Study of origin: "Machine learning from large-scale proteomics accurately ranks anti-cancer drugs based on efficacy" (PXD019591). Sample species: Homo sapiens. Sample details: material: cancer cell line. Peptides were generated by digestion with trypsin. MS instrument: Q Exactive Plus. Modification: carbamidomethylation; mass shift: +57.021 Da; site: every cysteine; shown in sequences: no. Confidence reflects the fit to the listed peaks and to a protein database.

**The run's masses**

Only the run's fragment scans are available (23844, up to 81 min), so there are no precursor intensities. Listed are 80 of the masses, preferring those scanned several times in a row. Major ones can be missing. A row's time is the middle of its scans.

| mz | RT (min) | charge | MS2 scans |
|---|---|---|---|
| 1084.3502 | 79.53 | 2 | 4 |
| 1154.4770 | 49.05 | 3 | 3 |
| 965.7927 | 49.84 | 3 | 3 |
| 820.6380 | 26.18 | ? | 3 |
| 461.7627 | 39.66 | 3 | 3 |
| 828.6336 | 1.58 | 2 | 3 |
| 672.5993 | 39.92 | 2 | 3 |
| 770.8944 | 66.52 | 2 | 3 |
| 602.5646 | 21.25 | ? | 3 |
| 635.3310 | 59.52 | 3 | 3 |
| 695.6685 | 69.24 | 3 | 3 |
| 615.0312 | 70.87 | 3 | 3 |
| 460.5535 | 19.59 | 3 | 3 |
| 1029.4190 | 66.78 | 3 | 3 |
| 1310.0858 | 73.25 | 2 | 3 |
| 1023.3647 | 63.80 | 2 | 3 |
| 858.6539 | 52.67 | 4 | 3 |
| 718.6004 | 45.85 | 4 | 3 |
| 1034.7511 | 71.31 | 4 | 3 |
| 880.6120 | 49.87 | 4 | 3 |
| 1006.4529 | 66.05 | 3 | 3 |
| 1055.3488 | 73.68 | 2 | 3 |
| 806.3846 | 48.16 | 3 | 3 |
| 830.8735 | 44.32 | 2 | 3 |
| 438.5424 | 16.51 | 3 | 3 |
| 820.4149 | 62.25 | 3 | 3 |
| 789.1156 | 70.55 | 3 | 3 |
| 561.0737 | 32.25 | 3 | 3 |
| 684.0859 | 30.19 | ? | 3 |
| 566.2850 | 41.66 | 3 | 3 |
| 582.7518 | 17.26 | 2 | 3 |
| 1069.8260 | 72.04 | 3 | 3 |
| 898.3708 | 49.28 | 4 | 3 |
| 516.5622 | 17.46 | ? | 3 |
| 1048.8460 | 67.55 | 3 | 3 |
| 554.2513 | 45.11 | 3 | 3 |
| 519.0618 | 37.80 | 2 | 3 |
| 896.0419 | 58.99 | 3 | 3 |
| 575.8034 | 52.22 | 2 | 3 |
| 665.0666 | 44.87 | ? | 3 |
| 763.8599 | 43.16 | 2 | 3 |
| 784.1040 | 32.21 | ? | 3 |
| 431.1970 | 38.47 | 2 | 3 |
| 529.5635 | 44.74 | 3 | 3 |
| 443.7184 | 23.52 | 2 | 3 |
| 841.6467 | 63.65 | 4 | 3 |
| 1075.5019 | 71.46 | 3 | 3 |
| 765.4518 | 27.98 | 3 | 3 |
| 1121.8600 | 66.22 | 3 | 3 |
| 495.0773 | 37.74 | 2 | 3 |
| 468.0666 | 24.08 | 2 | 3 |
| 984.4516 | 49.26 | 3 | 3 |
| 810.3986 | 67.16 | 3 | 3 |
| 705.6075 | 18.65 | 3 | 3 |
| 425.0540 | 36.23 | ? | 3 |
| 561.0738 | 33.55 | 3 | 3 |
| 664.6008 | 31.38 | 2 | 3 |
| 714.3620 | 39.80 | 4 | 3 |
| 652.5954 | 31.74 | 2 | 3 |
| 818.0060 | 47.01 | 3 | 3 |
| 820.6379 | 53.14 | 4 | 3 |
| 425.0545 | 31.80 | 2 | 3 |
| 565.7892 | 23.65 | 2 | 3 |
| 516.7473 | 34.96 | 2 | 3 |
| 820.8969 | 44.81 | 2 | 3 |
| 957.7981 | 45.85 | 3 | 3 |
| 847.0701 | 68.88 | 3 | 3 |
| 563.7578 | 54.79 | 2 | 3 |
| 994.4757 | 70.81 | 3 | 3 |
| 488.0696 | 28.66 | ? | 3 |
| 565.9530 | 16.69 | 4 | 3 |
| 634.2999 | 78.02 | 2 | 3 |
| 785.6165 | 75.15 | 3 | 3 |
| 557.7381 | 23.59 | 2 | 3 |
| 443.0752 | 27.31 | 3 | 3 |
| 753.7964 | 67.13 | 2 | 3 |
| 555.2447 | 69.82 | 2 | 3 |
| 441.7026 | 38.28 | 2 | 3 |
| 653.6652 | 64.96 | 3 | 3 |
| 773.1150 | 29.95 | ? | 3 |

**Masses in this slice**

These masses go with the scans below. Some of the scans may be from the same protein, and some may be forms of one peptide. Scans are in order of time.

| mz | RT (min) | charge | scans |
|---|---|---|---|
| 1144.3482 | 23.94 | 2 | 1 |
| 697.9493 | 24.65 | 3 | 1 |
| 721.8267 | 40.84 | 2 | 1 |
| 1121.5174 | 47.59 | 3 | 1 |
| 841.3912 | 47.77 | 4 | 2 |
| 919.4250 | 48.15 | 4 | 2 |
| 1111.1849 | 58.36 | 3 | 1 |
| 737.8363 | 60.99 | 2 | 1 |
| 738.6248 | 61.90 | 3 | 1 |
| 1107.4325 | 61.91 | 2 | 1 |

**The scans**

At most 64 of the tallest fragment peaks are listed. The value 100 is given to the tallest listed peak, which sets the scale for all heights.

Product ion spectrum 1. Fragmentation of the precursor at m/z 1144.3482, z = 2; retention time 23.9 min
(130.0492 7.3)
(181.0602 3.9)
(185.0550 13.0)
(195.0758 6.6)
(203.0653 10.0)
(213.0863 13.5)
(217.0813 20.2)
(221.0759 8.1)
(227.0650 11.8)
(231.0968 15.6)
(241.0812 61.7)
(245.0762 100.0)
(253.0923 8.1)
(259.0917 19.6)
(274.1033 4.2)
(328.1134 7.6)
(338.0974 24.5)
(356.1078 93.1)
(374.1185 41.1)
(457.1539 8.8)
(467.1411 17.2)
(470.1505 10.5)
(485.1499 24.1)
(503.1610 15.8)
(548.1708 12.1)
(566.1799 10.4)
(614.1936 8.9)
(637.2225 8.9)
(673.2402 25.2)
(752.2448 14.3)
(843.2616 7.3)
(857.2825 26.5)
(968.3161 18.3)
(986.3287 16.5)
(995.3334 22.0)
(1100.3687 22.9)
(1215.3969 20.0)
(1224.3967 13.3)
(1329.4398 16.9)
Interpreted peaks:
int(ED): 245.0762
b3-H2O: 356.1078
b2-H2O: 241.0812
b3: 374.1185
y8-H3PO4: 857.2825
y6: 673.2402
b4-H2O: 485.1499
y10-H3PO4: 1100.3687
int(ED-CO): 217.0813
y11-H3PO4: 1215.3969
b2: 259.0917
y12-H3PO4: 1329.4398
y9-H3PO4: 986.3287
b4: 503.1610
a2: 231.0968
int(ED-H2O): 227.0650
y2-H2O: 203.0653
b5-H2O: 614.1936
y2: 221.0759
int(DH): 253.0923
b7-H2O: 843.2616
y3-H2O: 274.1033
Putative peptide: EEDEENDNDNES[+79.9663]DHDEADS
Certainty: 0.95
From: Chromatin accessibility complex protein 1 (CHRAC1, Q9NRG0)

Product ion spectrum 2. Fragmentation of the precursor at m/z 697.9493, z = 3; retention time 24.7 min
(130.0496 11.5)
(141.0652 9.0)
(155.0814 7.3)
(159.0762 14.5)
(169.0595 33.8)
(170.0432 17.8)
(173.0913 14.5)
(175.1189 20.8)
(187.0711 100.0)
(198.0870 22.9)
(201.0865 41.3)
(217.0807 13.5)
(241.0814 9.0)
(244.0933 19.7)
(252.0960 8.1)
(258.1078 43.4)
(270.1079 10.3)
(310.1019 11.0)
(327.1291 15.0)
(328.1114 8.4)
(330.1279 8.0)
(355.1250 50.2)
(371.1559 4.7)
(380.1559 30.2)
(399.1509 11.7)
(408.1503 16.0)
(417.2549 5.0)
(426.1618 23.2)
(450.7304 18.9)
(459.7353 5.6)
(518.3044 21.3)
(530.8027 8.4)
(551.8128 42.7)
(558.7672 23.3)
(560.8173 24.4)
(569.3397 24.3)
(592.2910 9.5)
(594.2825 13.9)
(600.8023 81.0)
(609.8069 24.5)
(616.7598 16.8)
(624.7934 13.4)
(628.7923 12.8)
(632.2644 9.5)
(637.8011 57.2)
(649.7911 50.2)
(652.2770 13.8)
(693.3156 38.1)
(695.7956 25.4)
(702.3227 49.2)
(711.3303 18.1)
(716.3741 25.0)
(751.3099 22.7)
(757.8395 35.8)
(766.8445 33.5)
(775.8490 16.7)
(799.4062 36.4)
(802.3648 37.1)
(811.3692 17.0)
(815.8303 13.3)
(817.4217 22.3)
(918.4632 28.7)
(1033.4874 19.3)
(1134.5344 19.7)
Interpreted peaks:
b2: 187.0711
b4-H2O: 355.1250
int(GEA): 258.1078
b2-H2O: 169.0595
y8-H3PO4: 918.4632
y12 2+: 695.7956
y6-H3PO4: 716.3741
b5-H2O: 426.1618
y13-H2O 2+: 751.3099
y7-H3PO4: 817.4217
y4: 518.3044
y1: 175.1189
y10-H3PO4: 1134.5344
b3: 244.0933
y9-H3PO4: 1033.4874
y13-H3PO4 2+: 711.3303
y15-H3PO4 2+: 811.3692
y10 2+: 616.7598
y14-H3PO4 2+: 775.8490
a2: 159.0762
y11 2+: 652.2770
y14-H2O 2+: 815.8303
int(EAE): 330.1279
y8-H3PO4 2+: 459.7353
y3: 417.2549
Putative peptide: EGGEAEESATDTTS[+79.9663]ETNKR
Certainty: 0.85
Other contenders: EGGEAEESATDTT[+79.9663]SETNKR (0.10)
The doubt is over which residue is modified.
From: Phosphoprotein associated with glycosphingolipid-enriched microdomains 1 (PAG1, Q9NWQ8)

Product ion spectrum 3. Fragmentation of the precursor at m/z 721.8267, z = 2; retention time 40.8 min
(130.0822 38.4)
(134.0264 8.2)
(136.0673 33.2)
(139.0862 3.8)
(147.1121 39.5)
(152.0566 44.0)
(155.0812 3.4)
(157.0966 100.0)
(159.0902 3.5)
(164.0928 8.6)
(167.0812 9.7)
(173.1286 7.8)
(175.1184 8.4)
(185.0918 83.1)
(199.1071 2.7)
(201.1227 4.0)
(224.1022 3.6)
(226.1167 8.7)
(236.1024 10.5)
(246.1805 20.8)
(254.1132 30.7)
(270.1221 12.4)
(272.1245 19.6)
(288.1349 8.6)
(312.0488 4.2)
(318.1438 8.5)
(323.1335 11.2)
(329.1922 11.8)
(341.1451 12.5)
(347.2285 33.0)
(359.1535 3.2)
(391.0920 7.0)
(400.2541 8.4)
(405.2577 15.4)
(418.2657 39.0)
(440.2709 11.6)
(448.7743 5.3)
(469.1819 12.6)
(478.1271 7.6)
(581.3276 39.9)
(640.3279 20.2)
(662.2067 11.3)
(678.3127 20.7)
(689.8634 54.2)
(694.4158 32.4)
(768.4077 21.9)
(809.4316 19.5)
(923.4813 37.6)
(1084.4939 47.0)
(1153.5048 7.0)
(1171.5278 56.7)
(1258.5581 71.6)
Interpreted peaks:
a2: 157.0966
b2: 185.0918
y11: 1258.5581
y10: 1171.5278
y9: 1084.4939
y5: 581.3276
y1: 147.1121
y4: 418.2657
y3: 347.2285
y6: 694.4158
b3-H2O: 254.1132
y2: 246.1805
y12 2+: 678.3127
b3: 272.1245
y7: 809.4316
b4-H2O: 341.1451
int(PSSCN[+0.9840]D): 662.2067
b2-H2O: 167.0812
y4-H2O: 400.2541
int(TV-CO): 173.1286
int(CN[+0.9840]D): 391.0920
int(TV): 201.1227
b4: 359.1535
Putative peptide: SPSSCN[+0.9840]DLYATVK
Certainty: 0.99
From: Phosphoprotein associated with glycosphingolipid-enriched microdomains 1 (PAG1, Q9NWQ8)

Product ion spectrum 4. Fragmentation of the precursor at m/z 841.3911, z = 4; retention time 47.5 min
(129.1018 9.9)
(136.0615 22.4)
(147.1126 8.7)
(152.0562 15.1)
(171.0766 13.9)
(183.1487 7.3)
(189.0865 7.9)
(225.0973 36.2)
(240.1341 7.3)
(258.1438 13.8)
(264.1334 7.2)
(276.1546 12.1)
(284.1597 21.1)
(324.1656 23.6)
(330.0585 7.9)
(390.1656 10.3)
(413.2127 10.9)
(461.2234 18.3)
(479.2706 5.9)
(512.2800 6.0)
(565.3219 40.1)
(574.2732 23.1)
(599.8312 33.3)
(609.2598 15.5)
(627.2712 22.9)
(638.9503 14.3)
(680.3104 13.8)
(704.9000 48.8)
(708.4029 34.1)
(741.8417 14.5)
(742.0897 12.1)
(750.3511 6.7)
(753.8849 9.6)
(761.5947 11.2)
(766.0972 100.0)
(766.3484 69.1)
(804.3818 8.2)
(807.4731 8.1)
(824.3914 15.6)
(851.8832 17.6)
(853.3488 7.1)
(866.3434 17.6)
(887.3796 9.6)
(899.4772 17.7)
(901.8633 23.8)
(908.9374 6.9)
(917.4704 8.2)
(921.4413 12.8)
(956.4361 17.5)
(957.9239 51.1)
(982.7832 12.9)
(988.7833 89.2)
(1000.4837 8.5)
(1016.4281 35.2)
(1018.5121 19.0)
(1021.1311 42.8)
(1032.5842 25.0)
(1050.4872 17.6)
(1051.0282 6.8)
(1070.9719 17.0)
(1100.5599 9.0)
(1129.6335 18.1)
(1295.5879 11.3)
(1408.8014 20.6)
Interpreted peaks:
y26 4+: 766.0972
y25 3+: 988.7833
y26 4+ iso1: 766.3484
y15 2+: 957.9239
y26 3+: 1021.1311
b3-H2O: 284.1597
y8: 1018.5121
y13 2+: 851.8832
y24 3+: 956.4361
y17 2+: 1070.9719
y15 3+: 638.9503
b2-H2O: 171.0766
y2-H2O: 258.1438
y2: 276.1546
y1-H2O: 129.1018
y1: 147.1126
y7: 917.4704
y6: 804.3818
b2: 189.0865
int(PPAGR): 479.2706
Putative peptide: STLPPAGRPSEEPEPDY[+79.9663]EAIQTLNREEEK
Certainty: 0.90
From: Phosphoprotein associated with glycosphingolipid-enriched microdomains 1 (PAG1, Q9NWQ8)

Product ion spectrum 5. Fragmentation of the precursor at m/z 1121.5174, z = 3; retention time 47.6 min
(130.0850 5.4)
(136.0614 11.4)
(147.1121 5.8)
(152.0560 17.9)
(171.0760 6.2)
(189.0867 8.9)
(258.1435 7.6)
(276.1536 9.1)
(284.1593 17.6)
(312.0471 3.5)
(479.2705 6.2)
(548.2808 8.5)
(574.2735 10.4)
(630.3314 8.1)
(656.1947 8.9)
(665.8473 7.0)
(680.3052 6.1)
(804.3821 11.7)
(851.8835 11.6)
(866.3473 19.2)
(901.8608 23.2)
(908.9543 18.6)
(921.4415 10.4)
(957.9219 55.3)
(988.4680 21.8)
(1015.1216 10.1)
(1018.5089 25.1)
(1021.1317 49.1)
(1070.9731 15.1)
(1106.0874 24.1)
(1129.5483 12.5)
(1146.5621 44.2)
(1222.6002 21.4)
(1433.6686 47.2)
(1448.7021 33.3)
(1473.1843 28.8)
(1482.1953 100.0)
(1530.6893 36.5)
Same neutral mass as scan 4, at another charge and at about the same time. Recurring here: scan 4's y1, y2, y6, y8, y13 2+, y15 2+, y17 2+ and y26 3+.
Interpreted peaks:
y15 2+: 957.9219
y26 3+: 1021.1317
y9: 1146.5621
b14: 1448.7021
y8: 1018.5089
b12: 1222.6002
b3-H2O: 284.1593
y17 2+: 1070.9731
y9-NH3: 1129.5483
y6: 804.3821
y13 2+: 851.8835
y2: 276.1536
int(PDY[+79.9663]EA): 656.1947
b2: 189.0867
y10 2+: 630.3314
y2-H2O: 258.1435
y11 2+: 665.8473
int(PPAGR): 479.2705
b2-H2O: 171.0760
y1: 147.1121
y1-NH3: 130.0850
Putative peptide: STLPPAGRPSEEPEPDY[+79.9663]EAIQTLNREEEK
Certainty: 0.90
From: Phosphoprotein associated with glycosphingolipid-enriched microdomains 1 (PAG1, Q9NWQ8)

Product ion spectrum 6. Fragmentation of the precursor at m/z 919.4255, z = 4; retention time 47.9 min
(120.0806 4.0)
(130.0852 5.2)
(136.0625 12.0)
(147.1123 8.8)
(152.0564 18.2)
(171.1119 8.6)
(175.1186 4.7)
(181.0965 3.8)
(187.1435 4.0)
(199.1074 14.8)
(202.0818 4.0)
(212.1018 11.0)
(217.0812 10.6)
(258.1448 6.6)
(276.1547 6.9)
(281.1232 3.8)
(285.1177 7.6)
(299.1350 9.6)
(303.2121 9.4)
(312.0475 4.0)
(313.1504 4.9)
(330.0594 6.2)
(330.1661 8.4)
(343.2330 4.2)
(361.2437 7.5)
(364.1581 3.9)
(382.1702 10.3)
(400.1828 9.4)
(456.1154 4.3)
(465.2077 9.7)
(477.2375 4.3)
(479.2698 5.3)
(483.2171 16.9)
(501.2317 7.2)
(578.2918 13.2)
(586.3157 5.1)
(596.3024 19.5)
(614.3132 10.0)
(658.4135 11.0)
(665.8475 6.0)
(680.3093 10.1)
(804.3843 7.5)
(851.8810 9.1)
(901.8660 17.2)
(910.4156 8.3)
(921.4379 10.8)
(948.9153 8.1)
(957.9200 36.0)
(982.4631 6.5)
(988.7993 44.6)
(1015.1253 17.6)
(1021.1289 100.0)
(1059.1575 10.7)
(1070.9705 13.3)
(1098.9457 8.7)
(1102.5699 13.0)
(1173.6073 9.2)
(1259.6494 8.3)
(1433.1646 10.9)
Relative to scan 4, the neutral mass is about 312.14 Da heavier. Shared peaks include that scan's y1, y2, y6, y13 2+, y15 2+, y17 2+ and y26 3+. Shifted by that mass: that scan's b2 to 501.2317 (b5 here).
Interpreted peaks:
y26 3+: 1021.1289
y15 2+: 957.9200
b6-H2O: 596.3024
b5-H2O: 483.2171
b2: 199.1074
y17 2+: 1070.9705
int(PN): 212.1018
int(SE): 217.0812
b4-H2O: 382.1702
b6: 614.3132
int(PNS): 299.1350
b4: 400.1828
y13 2+: 851.8810
y1: 147.1123
a2: 171.1119
y10: 1259.6494
y15-H2O 2+: 948.9153
y6: 804.3843
b5: 501.2317
y2: 276.1547
y2-H2O: 258.1448
y11 2+: 665.8475
int(PPAGR): 479.2698
y1-NH3: 130.0852
b12-H2O 2+: 586.3157
b3: 313.1504
int(PDY[+79.9663]): 456.1154
int(NS): 202.0818
int(PNS-H2O): 281.1232
b2-H2O: 181.0965
Putative peptide: TPNSTLPPAGRPSEEPEPDY[+79.9663]EAIQTLNREEEK
Certainty: 0.90
From: Phosphoprotein associated with glycosphingolipid-enriched microdomains 1 (PAG1, Q9NWQ8)

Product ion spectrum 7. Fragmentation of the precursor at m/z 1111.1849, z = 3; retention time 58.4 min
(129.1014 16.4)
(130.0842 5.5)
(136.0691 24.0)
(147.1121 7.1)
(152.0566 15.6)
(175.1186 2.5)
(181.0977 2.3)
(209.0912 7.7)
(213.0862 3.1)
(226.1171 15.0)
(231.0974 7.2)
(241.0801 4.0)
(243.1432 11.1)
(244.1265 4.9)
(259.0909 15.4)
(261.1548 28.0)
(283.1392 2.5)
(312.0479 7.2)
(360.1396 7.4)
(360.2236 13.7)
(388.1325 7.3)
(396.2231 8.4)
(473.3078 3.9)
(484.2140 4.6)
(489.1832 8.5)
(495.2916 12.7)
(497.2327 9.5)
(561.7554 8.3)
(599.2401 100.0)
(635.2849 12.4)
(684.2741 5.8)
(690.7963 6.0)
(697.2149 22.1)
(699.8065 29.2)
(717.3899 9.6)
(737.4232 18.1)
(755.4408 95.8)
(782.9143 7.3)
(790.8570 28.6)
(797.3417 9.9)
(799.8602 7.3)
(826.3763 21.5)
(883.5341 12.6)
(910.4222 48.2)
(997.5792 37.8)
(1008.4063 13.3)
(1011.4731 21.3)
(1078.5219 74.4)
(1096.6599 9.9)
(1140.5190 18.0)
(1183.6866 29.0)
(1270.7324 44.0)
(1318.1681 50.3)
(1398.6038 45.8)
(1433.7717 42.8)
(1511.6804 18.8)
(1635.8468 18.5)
Interpreted peaks:
b5-H3PO4: 599.2401
y7: 755.4408
parent-H3PO4 3+: 1078.5219
y24 2+: 1318.1681
b8-H3PO4: 910.4222
b12-H3PO4: 1398.6038
y12: 1270.7324
y13: 1433.7717
y9: 997.5792
b12-H3PO4 2+: 699.8065
y11: 1183.6866
y2: 261.1548
b5: 697.2149
b9-H3PO4: 1011.4731
b13-H3PO4: 1511.6804
y15: 1635.8468
b10-H3PO4: 1140.5190
y1-H2O: 129.1014
int(EE): 259.0909
y3: 360.2236
b8: 1008.4063
int(PGQLV): 495.2916
y8: 883.5341
b11-H3PO4 2+: 635.2849
y2-H2O: 243.1432
b7-H3PO4: 797.3417
y10: 1096.6599
y13 2+: 717.3899
int(TEEE): 489.1832
int(PGQL): 396.2231
int(TEE): 360.1396
y14 2+: 782.9143
int(EEE): 388.1325
b14-H3PO4 2+: 799.8602
int(TE): 231.0974
y1: 147.1121
b11 2+: 684.2741
y1-NH3: 130.0842
y2-NH3: 244.1265
b4-H3PO4: 484.2140
int(EE-H2O): 241.0801
y4: 473.3078
int(DP): 213.0862
int(PGQ): 283.1392
Putative peptide: S[+79.9663]REEDPTLTEEEISAMYSSVNKPGQLVNK
Certainty: 0.99
From: Phosphoprotein associated with glycosphingolipid-enriched microdomains 1 (PAG1, Q9NWQ8)

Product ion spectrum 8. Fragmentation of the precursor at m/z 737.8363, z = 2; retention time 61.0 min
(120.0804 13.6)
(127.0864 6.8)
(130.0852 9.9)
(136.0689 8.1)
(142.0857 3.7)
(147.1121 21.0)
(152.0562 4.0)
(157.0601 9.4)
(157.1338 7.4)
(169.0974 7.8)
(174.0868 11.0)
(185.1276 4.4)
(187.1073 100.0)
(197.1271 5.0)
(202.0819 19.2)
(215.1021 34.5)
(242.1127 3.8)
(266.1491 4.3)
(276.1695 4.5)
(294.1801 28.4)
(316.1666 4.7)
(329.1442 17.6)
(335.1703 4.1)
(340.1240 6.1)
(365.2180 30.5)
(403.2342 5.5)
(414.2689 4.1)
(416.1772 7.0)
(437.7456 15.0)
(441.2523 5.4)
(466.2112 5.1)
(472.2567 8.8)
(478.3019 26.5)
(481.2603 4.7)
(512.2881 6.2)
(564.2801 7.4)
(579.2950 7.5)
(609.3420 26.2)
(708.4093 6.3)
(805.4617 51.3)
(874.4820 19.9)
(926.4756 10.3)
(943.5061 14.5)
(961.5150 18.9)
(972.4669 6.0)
Interpreted peaks:
a2: 187.1073
y7: 805.4617
b2: 215.1021
y3: 365.2180
y2: 294.1801
y4: 478.3019
y5: 609.3420
y1: 147.1121
y8-H3PO4: 874.4820
int(NS): 202.0819
y9-H3PO4: 961.5150
b3: 329.1442
y8-H3PO4 2+: 437.7456
imm. F: 120.0804
int(NS-CO): 174.0868
y1-NH3: 130.0852
int(LA-CO): 157.1338
b4: 416.1772
y6: 708.4093
int(PVMLA): 512.2881
y8: 972.4669
y7 2+: 403.2342
int(PVML): 441.2523
int(PV): 197.1271
y9-H3PO4 2+: 481.2603
int(MLA): 316.1666
y2-H2O: 276.1695
int(LA): 185.1276
Putative peptide: DVNSSS[+79.9663]PVMLAFK
Certainty: 0.99
From: Translin-associated protein X (TSNAX, Q99598)

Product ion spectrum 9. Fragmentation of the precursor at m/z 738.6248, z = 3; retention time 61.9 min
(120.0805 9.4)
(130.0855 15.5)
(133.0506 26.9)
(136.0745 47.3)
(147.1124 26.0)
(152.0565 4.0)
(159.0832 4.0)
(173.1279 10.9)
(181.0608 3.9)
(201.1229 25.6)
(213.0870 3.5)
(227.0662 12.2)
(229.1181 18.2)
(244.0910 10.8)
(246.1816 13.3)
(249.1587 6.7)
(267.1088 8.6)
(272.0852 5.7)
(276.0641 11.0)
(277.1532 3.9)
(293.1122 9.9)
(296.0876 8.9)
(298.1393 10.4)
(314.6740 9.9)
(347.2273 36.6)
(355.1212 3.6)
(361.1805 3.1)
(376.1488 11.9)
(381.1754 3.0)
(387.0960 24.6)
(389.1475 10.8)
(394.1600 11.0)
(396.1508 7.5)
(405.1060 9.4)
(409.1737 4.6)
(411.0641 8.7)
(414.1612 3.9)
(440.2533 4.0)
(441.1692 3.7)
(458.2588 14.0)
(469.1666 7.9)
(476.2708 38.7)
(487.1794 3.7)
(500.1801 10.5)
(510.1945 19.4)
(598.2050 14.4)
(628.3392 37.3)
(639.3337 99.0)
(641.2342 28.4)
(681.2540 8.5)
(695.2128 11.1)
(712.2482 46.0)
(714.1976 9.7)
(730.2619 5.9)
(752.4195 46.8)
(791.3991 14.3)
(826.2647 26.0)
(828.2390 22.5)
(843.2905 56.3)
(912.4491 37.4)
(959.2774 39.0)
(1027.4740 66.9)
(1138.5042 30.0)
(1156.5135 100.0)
Interpreted peaks:
y9: 1156.5135
y5: 639.3337
y8: 1027.4740
imm. Y: 136.0745
y6: 752.4195
b8: 959.2774
y4: 476.2708
y7: 912.4491
y3: 347.2273
y9-H2O: 1138.5042
y1: 147.1124
int(TV): 201.1229
int(EDC-H2O): 387.0960
b7: 828.2390
int(VE): 229.1181
y1-NH3: 130.0855
y4-H2O: 458.2588
y2: 246.1816
int(YET-H2O): 376.1488
int(YET): 394.1600
int(DC): 276.0641
int(TV-CO): 173.1279
int(EN): 244.0910
int(DCL): 389.1475
int(YE): 293.1122
b6: 714.1976
int(EDC): 405.1060
int(LY-CO): 249.1587
b7-H3PO4: 730.2619
b3-H2O: 272.0852
int(LY): 277.1532
b5-H3PO4: 487.1794
Putative peptide: DSSS[+79.9663]QENMVEDCLYETVK
Certainty: 0.35
Other contenders: DS[+79.9663]SSQENMVEDCLYETVK (0.30); DSS[+79.9663]SQENMVEDCLYETVK (0.30)
The doubt is over which residue is modified.
From: Phosphoprotein associated with glycosphingolipid-enriched microdomains 1 (PAG1, Q9NWQ8)

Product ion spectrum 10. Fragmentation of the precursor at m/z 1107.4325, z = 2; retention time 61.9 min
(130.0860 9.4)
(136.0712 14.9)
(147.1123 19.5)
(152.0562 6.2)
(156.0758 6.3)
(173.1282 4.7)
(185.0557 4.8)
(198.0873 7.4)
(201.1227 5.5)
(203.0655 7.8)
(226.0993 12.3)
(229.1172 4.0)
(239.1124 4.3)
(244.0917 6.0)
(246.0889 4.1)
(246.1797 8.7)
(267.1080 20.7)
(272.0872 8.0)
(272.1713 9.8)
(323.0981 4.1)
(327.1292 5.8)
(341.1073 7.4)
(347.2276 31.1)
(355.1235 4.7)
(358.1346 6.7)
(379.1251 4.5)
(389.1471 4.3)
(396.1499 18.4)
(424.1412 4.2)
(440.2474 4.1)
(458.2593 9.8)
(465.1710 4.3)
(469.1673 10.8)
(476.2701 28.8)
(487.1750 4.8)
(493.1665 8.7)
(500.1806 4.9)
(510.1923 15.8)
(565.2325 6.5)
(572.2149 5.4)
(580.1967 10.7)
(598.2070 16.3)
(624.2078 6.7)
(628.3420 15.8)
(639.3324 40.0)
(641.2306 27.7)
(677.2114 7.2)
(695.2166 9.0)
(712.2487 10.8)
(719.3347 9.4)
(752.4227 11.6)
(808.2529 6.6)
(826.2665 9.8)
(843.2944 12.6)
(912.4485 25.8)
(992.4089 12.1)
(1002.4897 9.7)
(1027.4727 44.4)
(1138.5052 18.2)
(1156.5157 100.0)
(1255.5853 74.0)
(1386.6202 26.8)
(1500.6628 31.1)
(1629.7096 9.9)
Interpreted peaks:
y9: 1156.5157
y10: 1255.5853
y8: 1027.4727
y5: 639.3324
y3: 347.2276
y12: 1500.6628
y4: 476.2701
y11: 1386.6202
y7: 912.4485
y1: 147.1123
y9-H2O: 1138.5052
y6: 752.4227
y13: 1629.7096
y4-H2O: 458.2593
y1-NH3: 130.0860
y2: 246.1797
b3-H3PO4: 272.0872
b2: 203.0655
int(EN): 244.0917
int(TV): 201.1227
b5-H3PO4: 487.1750
b2-H2O: 185.0557
int(TV-CO): 173.1282
int(DCL): 389.1471
int(NM): 246.0889
int(VE): 229.1172
Putative peptide: DSS[+79.9663]SQENMVEDCLYETVK
Certainty: 0.50
Other contenders: DSSS[+79.9663]QENMVEDCLYETVK (0.35); DS[+79.9663]SSQENMVEDCLYETVK (0.10)
The doubt is over which residue is modified.
From: Phosphoprotein associated with glycosphingolipid-enriched microdomains 1 (PAG1, Q9NWQ8)

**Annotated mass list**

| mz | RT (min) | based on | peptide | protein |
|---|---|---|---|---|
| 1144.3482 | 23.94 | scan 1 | EEDEENDNDNES[+79.9663]DHDEADS | CHRAC1 |
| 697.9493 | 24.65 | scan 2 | EGGEAEESATDTTS[+79.9663]ETNKR (site uncertain) | PAG1 |
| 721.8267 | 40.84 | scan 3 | SPSSCN[+0.9840]DLYATVK | PAG1 |
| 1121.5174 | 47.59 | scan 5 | STLPPAGRPSEEPEPDY[+79.9663]EAIQTLNREEEK | PAG1 |
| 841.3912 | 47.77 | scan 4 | STLPPAGRPSEEPEPDY[+79.9663]EAIQTLNREEEK | PAG1 |
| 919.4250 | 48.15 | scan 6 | TPNSTLPPAGRPSEEPEPDY[+79.9663]EAIQTLNREEEK | PAG1 |
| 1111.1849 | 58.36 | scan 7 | S[+79.9663]REEDPTLTEEEISAMYSSVNKPGQLVNK | PAG1 |
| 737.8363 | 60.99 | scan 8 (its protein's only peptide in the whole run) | DVNSSS[+79.9663]PVMLAFK | TSNAX (rests on one peptide) |
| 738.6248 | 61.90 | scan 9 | DSSS[+79.9663]QENMVEDCLYETVK (site uncertain) | PAG1 |
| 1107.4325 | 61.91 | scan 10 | DSS[+79.9663]SQENMVEDCLYETVK (site uncertain) | PAG1 |

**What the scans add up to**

- Scans 2, 3, 4, 5, 6, 7, 9 and 10: 6 peptides of Phosphoprotein associated with glycosphingolipid-enriched microdomains 1 (PAG1, Q9NWQ8). These scans cover residues 168-185, 275-293, 301-329, 351-363 and 368-399 of its 432 residues.